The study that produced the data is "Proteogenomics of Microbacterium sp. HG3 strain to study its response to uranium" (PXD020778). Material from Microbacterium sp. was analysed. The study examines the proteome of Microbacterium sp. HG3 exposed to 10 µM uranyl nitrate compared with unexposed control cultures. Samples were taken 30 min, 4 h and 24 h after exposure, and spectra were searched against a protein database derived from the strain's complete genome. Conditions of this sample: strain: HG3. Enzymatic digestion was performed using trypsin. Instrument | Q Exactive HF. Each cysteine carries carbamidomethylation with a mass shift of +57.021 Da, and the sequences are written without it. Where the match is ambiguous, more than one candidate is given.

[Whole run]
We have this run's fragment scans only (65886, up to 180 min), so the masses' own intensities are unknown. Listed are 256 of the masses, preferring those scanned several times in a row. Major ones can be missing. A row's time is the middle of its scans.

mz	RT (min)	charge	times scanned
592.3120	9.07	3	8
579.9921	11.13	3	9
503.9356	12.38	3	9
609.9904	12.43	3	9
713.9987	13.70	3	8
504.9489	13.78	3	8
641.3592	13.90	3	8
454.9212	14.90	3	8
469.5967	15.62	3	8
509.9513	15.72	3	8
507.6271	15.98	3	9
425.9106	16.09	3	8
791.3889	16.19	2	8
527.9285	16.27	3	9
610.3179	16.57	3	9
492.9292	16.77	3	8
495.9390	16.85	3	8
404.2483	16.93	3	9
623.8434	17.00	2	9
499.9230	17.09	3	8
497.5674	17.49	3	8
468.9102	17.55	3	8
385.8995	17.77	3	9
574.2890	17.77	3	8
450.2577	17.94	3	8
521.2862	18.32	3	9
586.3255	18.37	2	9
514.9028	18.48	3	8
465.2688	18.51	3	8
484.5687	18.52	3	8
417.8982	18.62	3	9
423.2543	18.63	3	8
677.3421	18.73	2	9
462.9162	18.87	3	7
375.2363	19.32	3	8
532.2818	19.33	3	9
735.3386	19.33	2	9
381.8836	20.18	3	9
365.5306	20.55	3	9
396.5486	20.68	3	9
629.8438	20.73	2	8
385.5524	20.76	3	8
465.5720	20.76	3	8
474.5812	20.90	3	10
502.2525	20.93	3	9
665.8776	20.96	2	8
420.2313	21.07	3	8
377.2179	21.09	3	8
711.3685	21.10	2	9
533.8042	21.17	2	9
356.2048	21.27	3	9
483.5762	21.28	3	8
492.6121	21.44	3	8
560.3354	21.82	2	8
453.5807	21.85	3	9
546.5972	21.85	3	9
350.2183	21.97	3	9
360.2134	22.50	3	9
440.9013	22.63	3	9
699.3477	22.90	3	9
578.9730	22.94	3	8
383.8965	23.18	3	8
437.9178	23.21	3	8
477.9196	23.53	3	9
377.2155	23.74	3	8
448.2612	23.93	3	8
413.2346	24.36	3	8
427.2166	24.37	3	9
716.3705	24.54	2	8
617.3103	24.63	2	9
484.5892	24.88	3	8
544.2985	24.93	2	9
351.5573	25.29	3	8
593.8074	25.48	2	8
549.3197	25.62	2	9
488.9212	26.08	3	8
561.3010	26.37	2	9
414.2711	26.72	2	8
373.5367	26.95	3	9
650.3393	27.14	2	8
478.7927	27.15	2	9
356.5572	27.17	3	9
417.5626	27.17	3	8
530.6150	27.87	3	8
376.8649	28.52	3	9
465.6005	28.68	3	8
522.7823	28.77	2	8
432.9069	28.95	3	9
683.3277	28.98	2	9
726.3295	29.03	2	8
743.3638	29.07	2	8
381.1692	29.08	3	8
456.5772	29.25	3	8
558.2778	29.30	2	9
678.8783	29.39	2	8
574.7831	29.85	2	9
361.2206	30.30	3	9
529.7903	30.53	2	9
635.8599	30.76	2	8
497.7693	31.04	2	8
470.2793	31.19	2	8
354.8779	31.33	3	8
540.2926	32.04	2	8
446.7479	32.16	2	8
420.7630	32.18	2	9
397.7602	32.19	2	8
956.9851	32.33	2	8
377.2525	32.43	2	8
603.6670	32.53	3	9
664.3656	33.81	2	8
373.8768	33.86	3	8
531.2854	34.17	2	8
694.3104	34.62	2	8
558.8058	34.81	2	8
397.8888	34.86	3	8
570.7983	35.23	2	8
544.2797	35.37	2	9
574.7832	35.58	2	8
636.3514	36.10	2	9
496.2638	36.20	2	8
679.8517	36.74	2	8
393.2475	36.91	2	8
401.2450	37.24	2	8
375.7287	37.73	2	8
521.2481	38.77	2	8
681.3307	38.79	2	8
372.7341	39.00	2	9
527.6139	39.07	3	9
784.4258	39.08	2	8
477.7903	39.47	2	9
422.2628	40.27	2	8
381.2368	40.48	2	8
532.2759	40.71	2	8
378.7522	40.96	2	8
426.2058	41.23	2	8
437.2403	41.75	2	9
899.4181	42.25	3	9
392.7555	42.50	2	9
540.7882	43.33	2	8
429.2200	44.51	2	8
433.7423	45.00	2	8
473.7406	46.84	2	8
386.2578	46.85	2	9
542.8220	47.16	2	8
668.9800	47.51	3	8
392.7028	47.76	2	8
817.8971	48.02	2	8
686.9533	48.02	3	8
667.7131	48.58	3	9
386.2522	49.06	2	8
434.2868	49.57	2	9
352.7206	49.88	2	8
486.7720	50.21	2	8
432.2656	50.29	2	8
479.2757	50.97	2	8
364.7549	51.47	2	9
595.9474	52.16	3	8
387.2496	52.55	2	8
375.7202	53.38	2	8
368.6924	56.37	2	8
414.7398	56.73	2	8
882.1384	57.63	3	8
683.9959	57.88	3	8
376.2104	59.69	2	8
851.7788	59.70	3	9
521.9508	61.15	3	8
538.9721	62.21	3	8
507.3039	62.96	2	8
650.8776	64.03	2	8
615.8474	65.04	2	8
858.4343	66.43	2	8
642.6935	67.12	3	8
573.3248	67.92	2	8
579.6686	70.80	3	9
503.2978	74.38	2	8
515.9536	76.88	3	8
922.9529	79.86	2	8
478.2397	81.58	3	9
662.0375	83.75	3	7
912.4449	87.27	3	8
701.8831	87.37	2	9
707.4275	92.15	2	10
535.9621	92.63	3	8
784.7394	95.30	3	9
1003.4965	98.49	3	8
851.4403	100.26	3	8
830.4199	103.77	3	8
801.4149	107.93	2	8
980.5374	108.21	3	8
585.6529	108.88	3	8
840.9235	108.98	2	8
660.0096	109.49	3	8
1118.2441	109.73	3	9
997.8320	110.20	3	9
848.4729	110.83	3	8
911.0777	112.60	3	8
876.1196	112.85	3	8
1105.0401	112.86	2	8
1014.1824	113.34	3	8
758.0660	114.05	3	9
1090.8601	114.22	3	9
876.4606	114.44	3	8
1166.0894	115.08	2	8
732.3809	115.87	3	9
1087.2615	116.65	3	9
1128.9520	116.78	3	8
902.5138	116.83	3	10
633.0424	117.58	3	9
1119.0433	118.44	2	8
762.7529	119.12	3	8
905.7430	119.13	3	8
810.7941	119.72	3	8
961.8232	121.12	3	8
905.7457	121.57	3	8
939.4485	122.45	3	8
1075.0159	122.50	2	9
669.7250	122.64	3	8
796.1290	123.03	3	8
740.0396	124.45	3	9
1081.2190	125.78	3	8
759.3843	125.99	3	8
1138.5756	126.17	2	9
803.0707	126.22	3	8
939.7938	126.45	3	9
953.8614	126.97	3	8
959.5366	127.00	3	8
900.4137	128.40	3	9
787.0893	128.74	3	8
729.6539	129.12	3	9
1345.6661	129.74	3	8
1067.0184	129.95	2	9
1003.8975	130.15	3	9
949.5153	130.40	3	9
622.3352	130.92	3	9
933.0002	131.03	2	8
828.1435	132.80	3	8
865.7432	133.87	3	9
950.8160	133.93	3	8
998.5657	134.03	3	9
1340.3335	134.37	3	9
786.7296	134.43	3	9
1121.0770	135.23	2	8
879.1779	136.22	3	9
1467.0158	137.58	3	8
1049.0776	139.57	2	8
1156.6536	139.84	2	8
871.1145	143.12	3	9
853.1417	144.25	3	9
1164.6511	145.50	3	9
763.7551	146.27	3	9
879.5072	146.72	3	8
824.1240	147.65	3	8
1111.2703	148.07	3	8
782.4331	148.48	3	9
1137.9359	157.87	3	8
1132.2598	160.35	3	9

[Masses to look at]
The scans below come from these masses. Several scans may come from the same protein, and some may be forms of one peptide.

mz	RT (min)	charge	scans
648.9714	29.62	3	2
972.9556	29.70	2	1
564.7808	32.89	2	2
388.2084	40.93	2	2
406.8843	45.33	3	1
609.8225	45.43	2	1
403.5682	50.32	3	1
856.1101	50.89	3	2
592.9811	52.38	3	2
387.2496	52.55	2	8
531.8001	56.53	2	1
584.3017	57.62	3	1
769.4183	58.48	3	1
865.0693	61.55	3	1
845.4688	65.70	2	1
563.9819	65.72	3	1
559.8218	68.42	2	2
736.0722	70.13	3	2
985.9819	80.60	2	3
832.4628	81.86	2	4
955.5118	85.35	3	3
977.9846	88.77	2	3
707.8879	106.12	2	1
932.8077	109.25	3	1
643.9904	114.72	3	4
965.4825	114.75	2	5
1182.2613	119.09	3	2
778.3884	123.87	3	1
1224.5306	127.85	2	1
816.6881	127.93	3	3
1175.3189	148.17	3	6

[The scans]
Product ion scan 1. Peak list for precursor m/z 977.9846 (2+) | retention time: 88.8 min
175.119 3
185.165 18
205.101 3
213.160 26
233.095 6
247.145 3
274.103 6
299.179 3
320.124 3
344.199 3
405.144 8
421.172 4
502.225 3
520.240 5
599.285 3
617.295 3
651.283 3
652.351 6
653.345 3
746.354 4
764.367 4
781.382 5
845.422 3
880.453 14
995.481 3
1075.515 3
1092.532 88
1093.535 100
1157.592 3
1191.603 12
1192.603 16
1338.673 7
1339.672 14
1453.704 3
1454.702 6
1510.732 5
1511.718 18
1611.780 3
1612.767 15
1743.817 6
Labelled peaks:
  175.119 y1
  781.382 y7
  880.453 y8
  995.481 y9
  1092.532 y10
  1191.603 y11
  1338.673 y12
  1453.704 y13
  1510.732 y14
  1611.780 y15
  213.160 b2
  344.199 b3
  617.295 b6
  764.367 b7
  1075.515 b10
  599.285 b6-H2O
  746.354 b7-H2O
  845.422 b8-H2O
  185.165 a2
  205.101 int. MT-CO
  233.095 int. MT
  247.145 int. FV
  274.103 int. TGD
  320.124 int. GDF
  405.144 int. MTGD
  421.172 int. TGDF
  1093.535 y10 isotope
  1192.603 y11 isotope
Possible identities:
* VLMTGDFVPDVETGATFR [firm, 99%]

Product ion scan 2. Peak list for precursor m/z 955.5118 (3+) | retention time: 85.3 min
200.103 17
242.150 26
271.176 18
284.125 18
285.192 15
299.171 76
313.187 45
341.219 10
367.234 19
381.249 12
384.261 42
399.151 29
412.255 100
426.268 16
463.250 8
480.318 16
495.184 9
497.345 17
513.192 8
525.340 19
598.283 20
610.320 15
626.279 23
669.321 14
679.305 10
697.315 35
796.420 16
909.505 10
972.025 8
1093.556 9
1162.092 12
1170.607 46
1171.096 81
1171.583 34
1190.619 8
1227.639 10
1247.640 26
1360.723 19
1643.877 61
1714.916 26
Labelled peaks:
  463.250 y4
  610.320 y5
  796.420 y7
  909.505 y8
  1190.619 y11
  1247.640 y12
  1360.723 y13
  1643.877 y16
  1714.916 y17
  1093.556 y22++
  242.150 b3
  313.187 b4
  412.255 b5
  525.340 b6
  1162.092 y24-NH3++
  285.192 a4
  384.261 a5
  497.345 a6
  200.103 int. GAA
  284.125 int. PGE
  299.171 int. GAAV
  367.234 int. VIPG
  381.249 int. AVIP
  399.151 int. PGED
  513.192 int. PGEDGG
Possible identities:
* IGAAVIPGEDGGIAPSVLGGSHLSVFNTTK [good, 90%]
Source protein: Sugar ABC transporter substrate-binding protein (PWF71_03990, A0AAJ6APM6, Microbacterium maritypicum)

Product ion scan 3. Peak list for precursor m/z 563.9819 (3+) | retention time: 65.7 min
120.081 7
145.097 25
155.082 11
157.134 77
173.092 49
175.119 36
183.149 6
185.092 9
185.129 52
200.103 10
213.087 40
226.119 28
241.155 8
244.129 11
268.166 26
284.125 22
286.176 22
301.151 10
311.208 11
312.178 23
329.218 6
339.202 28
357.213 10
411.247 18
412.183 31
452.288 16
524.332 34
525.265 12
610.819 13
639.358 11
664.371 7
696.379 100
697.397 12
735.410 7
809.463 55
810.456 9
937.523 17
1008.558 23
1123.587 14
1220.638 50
Labelled peaks:
  175.119 y1
  312.178 y2
  411.247 y3
  524.332 y4
  639.358 y5
  696.379 y6
  809.463 y7
  937.523 y8
  1008.558 y9
  1123.587 y10
  1220.638 y11
  610.819 y11++
  185.129 b2
  286.176 b3
  357.213 b4
  268.166 b3-H2O
  339.202 b4-H2O
  452.288 b5-H2O
  664.371 b7-H2O
  735.410 b8-H2O
  157.134 a2
  329.218 a4
  145.097 int. AT-CO
  155.082 int. AT-H2O
  173.092 int. AT
  185.092 int. PD-CO
  200.103 int. AQ
  213.087 int. PD
  226.119 int. ATA-H2O
  244.129 int. ATA
  284.125 int. PDA
  412.183 int. PDAQ
  525.265 int. PDAQL
Possible identities:
* LATALPDAQLGDLVHR [firm, 99%]

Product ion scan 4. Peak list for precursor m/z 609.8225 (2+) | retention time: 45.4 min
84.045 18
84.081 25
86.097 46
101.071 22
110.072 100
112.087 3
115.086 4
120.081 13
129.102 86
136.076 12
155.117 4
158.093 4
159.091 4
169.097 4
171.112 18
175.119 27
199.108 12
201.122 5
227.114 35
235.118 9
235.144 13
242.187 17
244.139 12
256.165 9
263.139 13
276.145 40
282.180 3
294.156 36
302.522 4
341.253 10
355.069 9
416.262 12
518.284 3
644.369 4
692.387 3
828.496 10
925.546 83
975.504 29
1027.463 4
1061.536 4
Labelled peaks:
  175.119 y1
  692.387 y5
  975.504 y8
  244.139 b2
  158.093 y1-NH3
  227.114 b2-NH3
  84.045 imm(E-H2O)
  86.097 imm(L/I)
  112.087 imm(R-NH3)
  120.081 imm(F)
  159.091 imm(W)
Possible identities:
* SRPGEFWALR [good, 90%]
Source protein: ABC transporter ATP-binding protein (NMQ05_11410, A0ACD4B2B2, Microbacterium maritypicum)

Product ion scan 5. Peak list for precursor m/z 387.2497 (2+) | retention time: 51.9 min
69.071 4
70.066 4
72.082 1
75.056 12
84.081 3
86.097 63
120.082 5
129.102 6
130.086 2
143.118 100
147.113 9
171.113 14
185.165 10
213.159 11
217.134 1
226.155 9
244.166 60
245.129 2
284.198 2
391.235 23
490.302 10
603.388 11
Labelled peaks:
  147.113 y1
  244.166 y2
  391.235 y3
  490.302 y4
  603.388 y5
  171.113 b2
  284.198 b3
  129.102 y1-H2O
  130.086 y1-NH3
  226.155 y2-H2O
  143.118 a2
  185.165 int. IV-CO
  213.159 int. IV
  217.134 int. FP-CO
  245.129 int. FP
  70.066 imm(P)
  72.082 imm(V)
  84.081 imm(K-NH3)
  86.097 imm(L/I)
  120.082 imm(F)
Possible identities:
* GIIVFPK [firm, 99%]

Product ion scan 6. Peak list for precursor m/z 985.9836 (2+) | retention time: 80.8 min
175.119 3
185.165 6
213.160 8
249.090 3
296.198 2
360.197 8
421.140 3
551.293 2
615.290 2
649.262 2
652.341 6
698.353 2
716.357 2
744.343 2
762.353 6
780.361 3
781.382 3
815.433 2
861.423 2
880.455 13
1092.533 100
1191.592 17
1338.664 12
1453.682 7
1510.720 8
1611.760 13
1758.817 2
Relative to scan 1, the neutral mass is about 16.00 Da heavier. The peaks in common include that scan's y7, y8, y10, y11, y12, y13, y14 and y15. Moved by the same mass: that scan's b3 to 360.197, b7 to 780.361.
Labelled peaks:
  175.119 y1
  551.293 y5
  652.341 y6
  781.382 y7
  880.455 y8
  1092.533 y10
  1191.592 y11
  1338.664 y12
  1453.682 y13
  1510.720 y14
  1611.760 y15
  1758.817 y16
  213.160 b2
  360.197 b3
  780.361 b7
  296.198 b3-CH4SO
  615.290 b6-H2O
  716.357 b7-CH4SO
  762.353 b7-H2O
  815.433 b8-CH4SO
  861.423 b8-H2O
  185.165 a2
  249.090 int. M[Oxidation]T
  421.140 int. M[Oxidation]TGD
Possible identities:
* VLM[Oxidation]TGDFVPDVETGATFR [firm, 99%]

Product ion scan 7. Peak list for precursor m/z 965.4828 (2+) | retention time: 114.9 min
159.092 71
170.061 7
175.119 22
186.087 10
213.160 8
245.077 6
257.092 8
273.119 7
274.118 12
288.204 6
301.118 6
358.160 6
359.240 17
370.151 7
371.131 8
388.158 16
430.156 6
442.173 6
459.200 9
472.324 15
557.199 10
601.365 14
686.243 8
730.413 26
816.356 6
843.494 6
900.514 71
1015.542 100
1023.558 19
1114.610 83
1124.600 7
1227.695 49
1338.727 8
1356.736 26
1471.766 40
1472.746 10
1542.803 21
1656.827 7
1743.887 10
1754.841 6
Labelled peaks:
  175.119 y1
  288.204 y2
  359.240 y3
  472.324 y4
  601.365 y5
  730.413 y6
  843.494 y7
  900.514 y8
  1015.542 y9
  1114.610 y10
  1227.695 y11
  1356.736 y12
  1471.766 y13
  1542.803 y14
  1743.887 y16
  274.118 b2
  388.158 b3
  459.200 b4
  816.356 b7
  1338.727 y12-H2O
  370.151 b3-H2O
  371.131 b3-NH3
  442.173 b4-NH3
  557.199 b5-NH3
  686.243 b6-NH3
  186.087 int. NA
  213.160 int. LV
  245.077 int. DE
  273.119 int. SNA
  358.160 int. DEL
  430.156 int. NADE
  159.092 imm(W)
Possible identities:
* WSNADELVDGIEELAIR [firm, 99%]

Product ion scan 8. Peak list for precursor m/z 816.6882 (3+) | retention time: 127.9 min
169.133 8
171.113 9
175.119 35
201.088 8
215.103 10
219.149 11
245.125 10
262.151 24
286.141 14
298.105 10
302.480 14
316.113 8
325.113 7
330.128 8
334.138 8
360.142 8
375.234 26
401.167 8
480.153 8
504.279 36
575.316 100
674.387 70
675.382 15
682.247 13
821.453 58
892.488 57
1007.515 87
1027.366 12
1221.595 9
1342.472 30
Labelled peaks:
  175.119 y1
  262.151 y2
  375.234 y3
  504.279 y4
  575.316 y5
  674.387 y6
  821.453 y7
  892.488 y8
  1007.515 y9
  682.247 b5
  1027.366 b8
  1342.472 b11
  245.125 y2-NH3
  171.113 int. VA
  201.088 int. EA
  215.103 int. DV
  286.141 int. ADV
  298.105 int. EAD-H2O
  316.113 int. EAD
  330.128 int. EEA
  334.138 int. DAF
  360.142 int. TEE
  401.167 int. ADVD
  480.153 int. CGFD
Possible identities:
* WMCGFDTEEADVDAFVAELSR [firm, 99%]

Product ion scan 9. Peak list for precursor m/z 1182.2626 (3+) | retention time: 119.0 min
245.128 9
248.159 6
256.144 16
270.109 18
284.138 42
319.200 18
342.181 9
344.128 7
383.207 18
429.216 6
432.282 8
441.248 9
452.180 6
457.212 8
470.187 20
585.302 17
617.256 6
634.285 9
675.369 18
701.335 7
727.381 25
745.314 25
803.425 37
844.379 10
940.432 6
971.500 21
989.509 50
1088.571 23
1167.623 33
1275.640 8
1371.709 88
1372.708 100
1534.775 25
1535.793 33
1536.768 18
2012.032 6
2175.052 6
Labelled peaks:
  248.159 y2
  319.200 y3
  432.282 y4
  675.369 y7
  803.425 y9
  989.509 y10
  1088.571 y11
  1371.709 y13
  1534.775 y14
  727.381 b7
  971.500 b9
  1167.623 b11
  245.128 int. PF
  256.144 int. PW-CO
  270.109 int. PGD
  284.138 int. PW
  342.181 int. PFP
  344.128 int. PDM
  383.207 int. PWV
  441.248 int. PFPV
  457.212 int. PDML
  470.187 int. PGDAE
  617.256 int. PGDAEF
  701.335 int. PDMLPF
  1372.708 y13 isotope
Possible identities:
* AAKPDMLPFPVPGDAEFQVYPWVWGAGGEIATK [good, 90%]
Source protein: Sugar ABC transporter substrate-binding protein (PWF71_03990, A0AAJ6APM6, Microbacterium maritypicum)

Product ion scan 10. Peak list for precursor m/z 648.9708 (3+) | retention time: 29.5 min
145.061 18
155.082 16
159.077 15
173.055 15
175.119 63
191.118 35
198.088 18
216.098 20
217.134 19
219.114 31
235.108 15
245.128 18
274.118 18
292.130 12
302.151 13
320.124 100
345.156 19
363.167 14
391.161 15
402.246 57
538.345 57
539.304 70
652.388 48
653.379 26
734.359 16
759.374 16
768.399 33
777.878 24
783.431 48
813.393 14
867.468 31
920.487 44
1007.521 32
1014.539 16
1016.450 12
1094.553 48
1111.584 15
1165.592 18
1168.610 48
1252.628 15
Labelled peaks:
  175.119 y1
  402.246 y4
  539.304 y5
  652.388 y6
  783.431 y7
  920.487 y8
  1007.521 y9
  1094.553 y10
  1165.592 y11
  1252.628 y12
  734.359 y15++
  777.878 y16++
  813.393 y17++
  173.055 b2
  320.124 b3
  391.161 b4
  145.061 a2
  292.130 a3
  363.167 a4
  159.077 int. AS
  191.118 int. FA-CO
  198.088 int. ASG-H2O
  216.098 int. ASG
  219.114 int. FA
Possible identities:
* GDFASGASSASSHMIHGGIR [firm, 99%]
Another precursor seems to contribute: KGPFVDDHLLR (2+, m/z 648.86): y4 538.345, y6 768.399, y7 867.468, y8 1014.539, y9 1111.584, y10 1168.610

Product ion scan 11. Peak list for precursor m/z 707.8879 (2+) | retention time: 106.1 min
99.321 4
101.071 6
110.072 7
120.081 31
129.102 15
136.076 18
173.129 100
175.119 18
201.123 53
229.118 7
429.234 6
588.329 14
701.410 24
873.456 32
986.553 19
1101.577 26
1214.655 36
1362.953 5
Labelled peaks:
  175.119 y1
  588.329 y5
  701.410 y6
  873.456 y8
  986.553 y9
  1101.577 y10
  1214.655 y11
  201.123 b2
  429.234 b4
  173.129 a2
  229.118 int. LD
Possible identities:
* TVLDLGDLGLGWR [firm, 99%]
Source protein: Aminotransferase (PWF71_11545, A0AAJ5SK74, Microbacterium maritypicum)

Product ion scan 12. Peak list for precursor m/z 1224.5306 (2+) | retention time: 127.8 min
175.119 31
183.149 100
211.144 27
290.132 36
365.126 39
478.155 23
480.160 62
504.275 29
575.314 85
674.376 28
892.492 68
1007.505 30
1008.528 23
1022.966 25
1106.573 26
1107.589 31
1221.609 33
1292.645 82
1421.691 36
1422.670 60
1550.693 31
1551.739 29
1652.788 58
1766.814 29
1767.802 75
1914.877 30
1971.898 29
The same neutral mass as scan 8, at another charge and at about the same time. The peaks in common include scan 8's y1, y4, y5, y6, y8 and y9.
Labelled peaks:
  175.119 y1
  504.275 y4
  575.314 y5
  674.376 y6
  892.492 y8
  1007.505 y9
  1106.573 y10
  1221.609 y11
  1292.645 y12
  1421.691 y13
  1766.814 y16
  478.155 b3
  290.132 a2
  365.126 int. CGF
Possible identities:
* WMCGFDTEEADVDAFVAELSR [firm, 99%]

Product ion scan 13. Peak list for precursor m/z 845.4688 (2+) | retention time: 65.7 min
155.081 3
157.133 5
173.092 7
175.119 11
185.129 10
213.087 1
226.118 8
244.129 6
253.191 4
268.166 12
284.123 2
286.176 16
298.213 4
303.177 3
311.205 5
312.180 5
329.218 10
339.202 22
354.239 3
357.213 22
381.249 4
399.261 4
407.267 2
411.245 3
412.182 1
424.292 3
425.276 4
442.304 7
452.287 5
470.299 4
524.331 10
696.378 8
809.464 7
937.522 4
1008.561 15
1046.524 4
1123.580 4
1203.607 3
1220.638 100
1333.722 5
Same neutral mass as scan 3, in a different charge state and at about the same time. Shared peaks include scan 3's y3, y4, y6, y7, y8, y9, y10 and y11.
Labelled peaks:
  175.119 y1
  312.180 y2
  411.245 y3
  524.331 y4
  696.378 y6
  809.464 y7
  937.522 y8
  1008.561 y9
  1123.580 y10
  1220.638 y11
  1333.722 y12
  185.129 b2
  286.176 b3
  357.213 b4
  470.299 b5
  1203.607 y11-NH3
  268.166 b3-H2O
  339.202 b4-H2O
  452.287 b5-H2O
  157.133 a2
  329.218 a4
  442.304 a5
  155.081 int. AT-H2O
  173.092 int. AT
  213.087 int. PD
  226.118 int. ATA-H2O
  244.129 int. ATA
  284.123 int. PDA
  412.182 int. PDAQ
Possible identities:
* LATALPDAQLGDLVHR [firm, 99%]

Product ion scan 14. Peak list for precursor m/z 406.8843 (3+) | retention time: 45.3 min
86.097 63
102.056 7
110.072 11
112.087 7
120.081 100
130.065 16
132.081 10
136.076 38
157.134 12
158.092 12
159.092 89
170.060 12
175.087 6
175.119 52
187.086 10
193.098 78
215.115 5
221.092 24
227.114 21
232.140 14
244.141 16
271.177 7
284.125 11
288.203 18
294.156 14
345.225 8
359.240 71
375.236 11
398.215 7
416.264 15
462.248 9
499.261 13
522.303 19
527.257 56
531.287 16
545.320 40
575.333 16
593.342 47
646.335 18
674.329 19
Labelled peaks:
  175.119 y1
  288.203 y2
  359.240 y3
  545.320 y4
  244.141 b2
  398.215 b4
  527.257 b5
  674.329 b6
  158.092 y1-NH3
  271.177 y2-NH3
  227.114 b2-NH3
  499.261 a5
  646.335 a6
  284.125 int. PGE
  86.097 imm(L/I)
  102.056 imm(E)
  112.087 imm(R-NH3)
  120.081 imm(F)
  159.092 imm(W)
Possible identities:
* SRPGEFWALR [firm, 99%]
Source protein: ABC transporter ATP-binding protein (NMQ05_11410, A0ACD4B2B2, Microbacterium maritypicum)

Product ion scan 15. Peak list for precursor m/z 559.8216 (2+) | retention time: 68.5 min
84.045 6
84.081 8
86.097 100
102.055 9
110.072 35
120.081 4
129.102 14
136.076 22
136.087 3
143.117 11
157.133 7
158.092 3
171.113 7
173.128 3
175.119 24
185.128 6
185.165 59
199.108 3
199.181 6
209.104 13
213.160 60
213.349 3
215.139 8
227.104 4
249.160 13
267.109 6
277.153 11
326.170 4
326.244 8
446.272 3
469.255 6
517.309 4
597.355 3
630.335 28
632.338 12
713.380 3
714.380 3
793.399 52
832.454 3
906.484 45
Labelled peaks:
  175.119 y1
  630.335 y5
  793.399 y6
  906.484 y7
  213.160 b2
  326.244 b3
  158.092 y1-NH3
  185.165 a2
  171.113 int. PT-CO
  199.108 int. PT
  249.160 int. LY-CO
  277.153 int. LY
  86.097 imm(L/I)
  136.076 imm(Y)
Possible identities:
* VLLYAPTWR [fair, 75%]
* IVLYAPTWR [speculative, 20%]
Another sequence also explains some of the peaks.
Source protein: CDP-glycerol glycerophosphotransferase family protein (NMQ05_11565, A0ACD4B2H8, Microbacterium maritypicum), if the peptide is right

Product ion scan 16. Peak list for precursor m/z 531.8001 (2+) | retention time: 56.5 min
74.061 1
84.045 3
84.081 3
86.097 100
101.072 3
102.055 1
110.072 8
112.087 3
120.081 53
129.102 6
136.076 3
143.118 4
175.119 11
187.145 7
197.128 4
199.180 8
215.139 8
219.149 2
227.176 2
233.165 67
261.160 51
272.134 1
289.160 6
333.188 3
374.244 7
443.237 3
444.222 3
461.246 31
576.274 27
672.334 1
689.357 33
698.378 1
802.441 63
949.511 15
Labelled peaks:
  175.119 y1
  333.188 y3
  461.246 y4
  576.274 y5
  689.357 y6
  802.441 y7
  949.511 y8
  261.160 b2
  374.244 b3
  443.237 y4-H2O
  444.222 y4-NH3
  672.334 y6-NH3
  233.165 a2
  199.180 int. LI-CO
  227.176 int. LI
  74.061 imm(T)
  84.045 imm(Q-NH3)
  86.097 imm(L/I)
  101.072 imm(Q)
  112.087 imm(R-NH3)
  120.081 imm(F)
Possible identities:
* IFLIDQGTR [firm, 99%]

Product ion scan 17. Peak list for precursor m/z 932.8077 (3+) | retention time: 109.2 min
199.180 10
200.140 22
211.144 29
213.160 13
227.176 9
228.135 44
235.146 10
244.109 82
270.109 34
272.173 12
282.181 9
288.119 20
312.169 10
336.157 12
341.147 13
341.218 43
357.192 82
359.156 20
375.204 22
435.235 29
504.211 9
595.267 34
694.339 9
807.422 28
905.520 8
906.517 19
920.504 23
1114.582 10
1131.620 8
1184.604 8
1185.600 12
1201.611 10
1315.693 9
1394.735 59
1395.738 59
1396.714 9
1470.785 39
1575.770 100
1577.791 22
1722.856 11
Labelled peaks:
  435.235 y3
  595.267 y4
  694.339 y5
  807.422 y6
  920.504 y7
  1114.582 y9
  1201.611 y10
  1575.770 y13
  1722.856 y14
  288.119 b3
  359.156 b4
  1184.604 y10-NH3
  270.109 b3-H2O
  341.147 b4-H2O
  504.211 b5-H2O
  1577.791 b14-H2O
  336.157 int. TAY
  341.218 int. LLN
  375.204 int. NLF
Possible identities:
* GETAYVLLNLFPYNSGHLLVCPYR [good, 90%]
Source protein: HIT domain-containing protein (F6W70_08670, A0AAD3X563, Microbacterium maritypicum)

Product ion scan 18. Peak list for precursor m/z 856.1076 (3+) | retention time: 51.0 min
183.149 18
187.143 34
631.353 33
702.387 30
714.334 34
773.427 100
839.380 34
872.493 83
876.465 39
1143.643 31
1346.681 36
Labelled peaks:
  631.353 y6
  702.387 y7
  773.427 y8
  872.493 y9
  1143.643 y12
  714.334 b6
Possible identities:
* GRYEAHHGVTISDSALVAAAALSNR [good, 90%]

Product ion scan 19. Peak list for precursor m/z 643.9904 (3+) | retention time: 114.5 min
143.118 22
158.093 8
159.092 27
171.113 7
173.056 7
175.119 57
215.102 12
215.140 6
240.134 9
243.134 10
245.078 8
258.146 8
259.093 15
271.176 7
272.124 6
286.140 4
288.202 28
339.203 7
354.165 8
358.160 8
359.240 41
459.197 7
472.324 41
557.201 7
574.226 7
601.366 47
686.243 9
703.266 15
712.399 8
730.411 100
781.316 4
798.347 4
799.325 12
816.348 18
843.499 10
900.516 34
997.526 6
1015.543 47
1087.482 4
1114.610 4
Same neutral mass as scan 7, in a different charge state and at about the same time. The peaks in common include that scan's y3, y4, y5, y6, y7, y8, y9 and y10.
Labelled peaks:
  175.119 y1
  288.202 y2
  359.240 y3
  472.324 y4
  601.366 y5
  730.411 y6
  843.499 y7
  900.516 y8
  1015.543 y9
  1114.610 y10
  459.197 b4
  574.226 b5
  703.266 b6
  816.348 b7
  158.093 y1-NH3
  271.176 y2-NH3
  712.399 y6-H2O
  997.526 y9-H2O
  557.201 b5-NH3
  686.243 b6-NH3
  798.347 b7-H2O
  799.325 b7-NH3
  143.118 int. GI-CO
  171.113 int. GI
  173.056 int. DG
  215.102 int. VD
  215.140 int. EL-CO
  243.134 int. EL
  245.078 int. DE
  259.093 int. EE
  272.124 int. VDG
  286.140 int. DGI
  358.160 int. DEL
  159.092 imm(W)
Possible identities:
* WSNADELVDGIEELAIR [firm, 99%]

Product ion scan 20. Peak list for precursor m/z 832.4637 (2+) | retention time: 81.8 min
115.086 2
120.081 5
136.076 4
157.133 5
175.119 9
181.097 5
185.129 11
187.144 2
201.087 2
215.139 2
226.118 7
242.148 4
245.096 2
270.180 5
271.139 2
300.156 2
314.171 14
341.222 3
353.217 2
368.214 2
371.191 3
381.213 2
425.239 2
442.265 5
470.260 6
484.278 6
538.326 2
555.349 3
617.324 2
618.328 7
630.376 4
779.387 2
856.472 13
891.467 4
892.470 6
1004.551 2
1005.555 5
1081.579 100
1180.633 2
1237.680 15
Labelled peaks:
  175.119 y1
  630.376 y5
  856.472 y7
  1081.579 y9
  1180.633 y10
  1237.680 y11
  185.129 b2
  314.171 b3
  484.278 b5
  157.133 a2
  201.087 int. AE
  226.118 int. PQ
  270.180 int. LGV
  300.156 int. ELG
  371.191 int. AELG
Possible identities:
* LAELGVPQPEWAVVR [firm, 99%]

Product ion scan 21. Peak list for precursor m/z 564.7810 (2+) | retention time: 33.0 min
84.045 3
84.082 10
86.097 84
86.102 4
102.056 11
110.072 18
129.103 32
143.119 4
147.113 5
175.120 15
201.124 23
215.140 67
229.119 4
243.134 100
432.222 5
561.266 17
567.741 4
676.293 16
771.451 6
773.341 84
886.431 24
Labelled peaks:
  175.120 y1
  432.222 y3
  561.266 y4
  676.293 y5
  773.341 y6
  886.431 y7
  243.134 b2
  215.140 a2
  84.045 imm(E-H2O)
  86.097 imm(L/I)
  102.056 imm(E)
Possible identities:
* LELPDEQER [firm, 99%]

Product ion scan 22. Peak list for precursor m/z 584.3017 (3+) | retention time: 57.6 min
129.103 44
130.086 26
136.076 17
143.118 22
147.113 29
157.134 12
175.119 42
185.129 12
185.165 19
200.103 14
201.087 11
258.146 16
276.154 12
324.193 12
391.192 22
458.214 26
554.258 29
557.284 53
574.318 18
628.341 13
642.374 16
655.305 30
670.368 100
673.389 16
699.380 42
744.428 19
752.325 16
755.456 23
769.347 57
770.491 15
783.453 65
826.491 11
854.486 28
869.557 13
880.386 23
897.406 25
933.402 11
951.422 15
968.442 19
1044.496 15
Labelled peaks:
  175.119 y1
  391.192 y3
  554.258 y4
  655.305 y5
  769.347 y6
  897.406 y7
  968.442 y8
  458.214 b3
  557.284 b4
  670.368 b5
  783.453 b6
  854.486 b7
  752.325 y6-NH3
  880.386 y7-NH3
  951.422 y8-NH3
  642.374 a5
  755.456 a6
  826.491 a7
  157.134 int. LA-CO
  185.129 int. LA
  200.103 int. AQ
  136.076 imm(Y)
Possible identities:
* RWDVLLAQNTYSER [firm, 99%]
Source protein: CDP-glycerol glycerophosphotransferase family protein (NMQ05_11565, A0ACD4B2H8, Microbacterium maritypicum)

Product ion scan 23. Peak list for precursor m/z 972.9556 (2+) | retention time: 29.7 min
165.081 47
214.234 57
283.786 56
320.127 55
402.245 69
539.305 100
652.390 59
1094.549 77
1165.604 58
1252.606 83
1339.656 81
The same neutral mass as scan 10, at another charge and at about the same time. The peaks in common include that scan's b3, y4, y5, y6, y10, y11 and y12.
Labelled peaks:
  402.245 y4
  539.305 y5
  652.390 y6
  1094.549 y10
  1165.604 y11
  1252.606 y12
  1339.656 y13
  320.127 b3
Possible identities:
* GDFASGASSASSHMIHGGIR [good, 90%]

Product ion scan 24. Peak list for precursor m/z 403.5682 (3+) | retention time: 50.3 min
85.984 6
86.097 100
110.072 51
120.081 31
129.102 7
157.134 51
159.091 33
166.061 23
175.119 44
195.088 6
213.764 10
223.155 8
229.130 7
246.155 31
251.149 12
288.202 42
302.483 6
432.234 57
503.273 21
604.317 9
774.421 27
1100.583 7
Labelled peaks:
  175.119 y1
  246.155 y2
  432.234 y3
  503.273 y4
  604.317 y5
  774.421 y7
  229.130 y2-NH3
  157.134 a2
  195.088 int. HG
  223.155 int. IH-CO
  251.149 int. IH
  86.097 imm(L/I)
  110.072 imm(H)
  159.091 imm(W)
Possible identities:
* ALIHGLTAWAR [firm, 99%]
Source protein: TetR/AcrR family transcriptional regulator (F6W70_01155, A0AAD3ZYW7, Microbacterium maritypicum)

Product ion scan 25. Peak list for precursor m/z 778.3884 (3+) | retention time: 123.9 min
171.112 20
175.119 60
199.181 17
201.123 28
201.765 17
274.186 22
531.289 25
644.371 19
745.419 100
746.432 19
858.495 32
Labelled peaks:
  175.119 y1
  274.186 y2
  531.289 y4
  644.371 y5
  745.419 y6
  858.495 y7
Possible identities:
* NGMSSWLDEAGVDILTLQEVR [good, 90%]

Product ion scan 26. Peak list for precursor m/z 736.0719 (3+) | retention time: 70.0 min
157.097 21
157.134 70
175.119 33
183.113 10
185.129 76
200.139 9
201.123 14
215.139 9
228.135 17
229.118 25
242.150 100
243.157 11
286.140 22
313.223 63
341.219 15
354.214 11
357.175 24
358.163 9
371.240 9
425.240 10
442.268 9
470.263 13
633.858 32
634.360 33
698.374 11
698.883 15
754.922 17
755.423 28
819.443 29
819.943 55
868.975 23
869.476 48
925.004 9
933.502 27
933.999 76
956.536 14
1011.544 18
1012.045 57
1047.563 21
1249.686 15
Labelled peaks:
  175.119 y1
  371.240 y3
  956.536 y9
  633.858 y12++
  754.922 y14++
  819.443 y15++
  868.975 y16++
  933.502 y17++
  1011.544 y19++
  185.129 b2
  242.150 b3
  341.219 b4
  470.263 b5
  698.374 b7
  354.214 y3-NH3
  1249.686 y12-NH3
  157.134 a2
  313.223 a4
  442.268 a5
  157.097 int. GV
  201.123 int. VE-CO
  228.135 int. AGV
  229.118 int. VE
  286.140 int. GVE
  357.175 int. AGVE
  358.163 int. EVE
  634.360 y12++ isotope
  755.423 y14++ isotope
  819.943 y15++ isotope
  869.476 y16++ isotope
Possible identities:
* LAGVEVEIEPGRGPVFANPVR [firm, 99%]
Source protein: Uroporphyrinogen decarboxylase (hemE, A0ACD4B4V2, Microbacterium maritypicum)

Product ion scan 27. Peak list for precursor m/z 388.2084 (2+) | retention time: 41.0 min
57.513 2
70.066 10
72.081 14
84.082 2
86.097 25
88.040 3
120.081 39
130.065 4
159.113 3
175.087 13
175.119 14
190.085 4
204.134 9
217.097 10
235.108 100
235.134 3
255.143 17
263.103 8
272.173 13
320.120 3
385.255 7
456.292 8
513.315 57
Labelled peaks:
  175.119 y1
  272.173 y2
  385.255 y3
  456.292 y4
  513.315 y5
  263.103 b2
  320.120 b3
  255.143 y2-NH3
  88.040 a1
  235.108 a2
  70.066 imm(P)
  86.097 imm(L/I)
  120.081 imm(F)
Possible identities:
* DFGALPR [firm, 99%]

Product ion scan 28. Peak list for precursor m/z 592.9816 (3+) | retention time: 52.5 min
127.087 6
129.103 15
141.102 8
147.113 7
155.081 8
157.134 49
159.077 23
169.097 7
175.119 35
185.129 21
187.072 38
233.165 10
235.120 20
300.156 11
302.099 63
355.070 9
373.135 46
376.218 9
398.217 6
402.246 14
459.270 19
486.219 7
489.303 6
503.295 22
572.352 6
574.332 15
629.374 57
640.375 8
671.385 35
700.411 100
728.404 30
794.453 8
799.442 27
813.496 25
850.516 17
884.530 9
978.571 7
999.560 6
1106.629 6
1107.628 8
Labelled peaks:
  147.113 y1
  376.218 y4
  489.303 y5
  398.217 b3
  129.103 y1-H2O
  233.165 a2
Possible identities:
* LFHPHELDADLLTGAK [good, 90%]
Another precursor seems to contribute: ALDLRAPLQAGPATGAVR (3+, m/z 593.01): y1 175.119, b2 185.129, b3 300.156, y4 402.246, y5 503.295, y6 574.332, b6 640.375, y7 671.385, y8 728.404, y9 799.442, b8 850.516, b9 978.571, b11 1106.629

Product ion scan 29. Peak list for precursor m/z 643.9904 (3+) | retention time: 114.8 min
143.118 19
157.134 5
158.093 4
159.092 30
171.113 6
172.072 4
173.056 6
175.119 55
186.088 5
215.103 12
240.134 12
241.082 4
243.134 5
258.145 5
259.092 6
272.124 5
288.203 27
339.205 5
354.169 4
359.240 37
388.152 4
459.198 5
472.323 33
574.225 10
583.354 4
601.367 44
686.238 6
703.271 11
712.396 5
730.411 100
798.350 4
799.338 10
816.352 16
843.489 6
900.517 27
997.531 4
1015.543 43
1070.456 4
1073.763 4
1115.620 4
The same precursor as scan 19 and at about the same time. Recurring here: that scan's y2, y3, y4, y5, y6, y7, y8 and y9.
Labelled peaks:
  175.119 y1
  288.203 y2
  359.240 y3
  472.323 y4
  601.367 y5
  730.411 y6
  843.489 y7
  900.517 y8
  1015.543 y9
  459.198 b4
  574.225 b5
  703.271 b6
  816.352 b7
  158.093 y1-NH3
  583.354 y5-H2O
  712.396 y6-H2O
  997.531 y9-H2O
  686.238 b6-NH3
  143.118 int. GI-CO
  171.113 int. GI
  173.056 int. DG
  186.088 int. NA
  215.103 int. VD
  241.082 int. EE-H2O
  243.134 int. EL
  259.092 int. EE
  272.124 int. VDG
  159.092 imm(W)
Possible identities:
* WSNADELVDGIEELAIR [firm, 99%]

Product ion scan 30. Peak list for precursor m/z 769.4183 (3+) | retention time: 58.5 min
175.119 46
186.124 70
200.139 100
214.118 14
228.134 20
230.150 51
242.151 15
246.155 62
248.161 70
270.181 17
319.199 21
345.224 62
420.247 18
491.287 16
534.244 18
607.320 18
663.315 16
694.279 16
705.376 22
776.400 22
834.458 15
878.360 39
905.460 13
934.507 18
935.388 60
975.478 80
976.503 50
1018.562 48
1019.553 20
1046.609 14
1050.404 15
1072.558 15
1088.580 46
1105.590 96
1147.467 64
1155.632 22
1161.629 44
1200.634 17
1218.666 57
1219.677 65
Labelled peaks:
  248.161 y2
  319.199 y3
  420.247 y4
  491.287 y5
  705.376 y7
  1018.562 y10
  1105.590 y11
  1218.666 y12
  230.150 b2
  663.315 b6
  776.400 b7
  1088.580 b10
  214.118 b4-H2O++
  1219.677 y12 isotope
Possible identities:
* KTTNSMIQAILSGQKDVATATK [firm, 99%]
Source protein: Sugar ABC transporter substrate-binding protein (PWF71_03990, A0AAJ6APM6, Microbacterium maritypicum)
Another precursor seems to contribute: NIGEIGHIIVDPDGPSCACGAR (3+, m/z 770.03): y1 175.119, b2 228.134, y2 246.155, y5 534.244, y6 694.279, y8 878.360, y9 935.388, b10 1046.609, y11 1147.467, b11 1161.629

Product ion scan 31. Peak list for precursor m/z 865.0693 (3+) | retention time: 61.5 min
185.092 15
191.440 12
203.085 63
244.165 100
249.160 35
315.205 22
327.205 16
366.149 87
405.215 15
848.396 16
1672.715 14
Labelled peaks:
  244.165 y2
  315.205 y3
  848.396 y7
  203.085 b2
  366.149 b3
  405.215 int. YIQ
Possible identities:
* MAYIQAGPEPLREECPFCEAPK [tentative, 60%]
* none of these [tentative, 40%]
Source protein: HIT domain-containing protein (F6W70_08670, A0AAD3X563, Microbacterium maritypicum), if the peptide is right

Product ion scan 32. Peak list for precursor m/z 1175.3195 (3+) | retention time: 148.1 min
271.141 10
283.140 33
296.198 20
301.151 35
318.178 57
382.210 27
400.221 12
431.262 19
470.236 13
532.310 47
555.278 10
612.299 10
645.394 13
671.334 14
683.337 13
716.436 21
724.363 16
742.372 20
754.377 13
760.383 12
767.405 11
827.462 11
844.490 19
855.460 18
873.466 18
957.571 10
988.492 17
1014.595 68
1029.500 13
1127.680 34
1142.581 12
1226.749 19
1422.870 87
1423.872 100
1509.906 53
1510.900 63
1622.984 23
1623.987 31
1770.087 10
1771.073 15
Labelled peaks:
  318.178 y3
  431.262 y4
  532.310 y5
  645.394 y6
  716.436 y7
  844.490 y8
  957.571 y9
  1014.595 y10
  1127.680 y11
  1226.749 y12
  1422.870 y14
  1509.906 y15
  1622.984 y16
  301.151 b3
  400.221 b4
  760.383 b8
  873.466 b9
  988.492 b10
  827.462 y8-NH3
  283.140 b3-H2O
  382.210 b4-H2O
  671.334 b7-H2O
  742.372 b8-H2O
  855.460 b9-H2O
  271.141 int. AAQ
  296.198 int. PVV
  1423.872 y14 isotope
  1510.900 y15 isotope
  1623.987 y16 isotope
Possible identities:
* AQTVSTTAIDPTVAAGAAQFLSPVVLGLQALTINGK [firm, 99%]

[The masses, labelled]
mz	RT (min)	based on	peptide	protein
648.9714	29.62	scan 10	GDFASGASSASSHMIHGGIR	-
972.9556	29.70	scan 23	GDFASGASSASSHMIHGGIR	-
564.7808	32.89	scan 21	LELPDEQER	-
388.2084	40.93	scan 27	DFGALPR	-
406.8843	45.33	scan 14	SRPGEFWALR	ABC transporter ATP-binding protein (A0ACD4B2B2)
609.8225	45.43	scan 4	SRPGEFWALR	ABC transporter ATP-binding protein (A0ACD4B2B2)
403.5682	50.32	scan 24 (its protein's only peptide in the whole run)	ALIHGLTAWAR	TetR/AcrR family transcriptional regulator (A0AAD3ZYW7) (rests on one peptide)
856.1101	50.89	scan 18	GRYEAHHGVTISDSALVAAAALSNR	-
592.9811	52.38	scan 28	LFHPHELDADLLTGAK	-
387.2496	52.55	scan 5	GIIVFPK	-
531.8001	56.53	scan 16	IFLIDQGTR	-
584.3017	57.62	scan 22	RWDVLLAQNTYSER	CDP-glycerol glycerophosphotransferase family protein (A0ACD4B2H8)
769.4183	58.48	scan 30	KTTNSMIQAILSGQKDVATATK	Sugar ABC transporter substrate-binding protein (A0AAJ6APM6)
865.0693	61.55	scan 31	MAYIQAGPEPLREECPFCEAPK (uncertain)	HIT domain-containing protein (A0AAD3X563), if the peptide is right
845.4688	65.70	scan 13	LATALPDAQLGDLVHR	-
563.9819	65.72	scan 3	LATALPDAQLGDLVHR	-
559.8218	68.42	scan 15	VLLYAPTWR (uncertain)	CDP-glycerol glycerophosphotransferase family protein (A0ACD4B2H8), if the peptide is right
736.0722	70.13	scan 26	LAGVEVEIEPGRGPVFANPVR	hemE
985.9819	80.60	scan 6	VLM[Oxidation]TGDFVPDVETGATFR	-
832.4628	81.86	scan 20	LAELGVPQPEWAVVR	-
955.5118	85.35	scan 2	IGAAVIPGEDGGIAPSVLGGSHLSVFNTTK	Sugar ABC transporter substrate-binding protein (A0AAJ6APM6)
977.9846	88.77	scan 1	VLMTGDFVPDVETGATFR	-
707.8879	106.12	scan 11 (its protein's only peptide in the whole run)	TVLDLGDLGLGWR	Aminotransferase (A0AAJ5SK74) (rests on one peptide)
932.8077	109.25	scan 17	GETAYVLLNLFPYNSGHLLVCPYR	HIT domain-containing protein (A0AAD3X563)
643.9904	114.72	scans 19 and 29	WSNADELVDGIEELAIR	-
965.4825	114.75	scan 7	WSNADELVDGIEELAIR	-
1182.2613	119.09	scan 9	AAKPDMLPFPVPGDAEFQVYPWVWGAGGEIATK	Sugar ABC transporter substrate-binding protein (A0AAJ6APM6)
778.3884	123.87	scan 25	NGMSSWLDEAGVDILTLQEVR	-
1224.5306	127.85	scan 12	WMCGFDTEEADVDAFVAELSR	-
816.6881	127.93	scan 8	WMCGFDTEEADVDAFVAELSR	-
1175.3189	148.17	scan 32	AQTVSTTAIDPTVAAGAAQFLSPVVLGLQALTINGK	-

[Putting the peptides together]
- Scans 2, 9 and 30: 3 peptides of Sugar ABC transporter substrate-binding protein (PWF71_03990, A0AAJ6APM6, Microbacterium maritypicum). These scans cover residues 185-217, 293-322 and 395-416 of its 429 residues.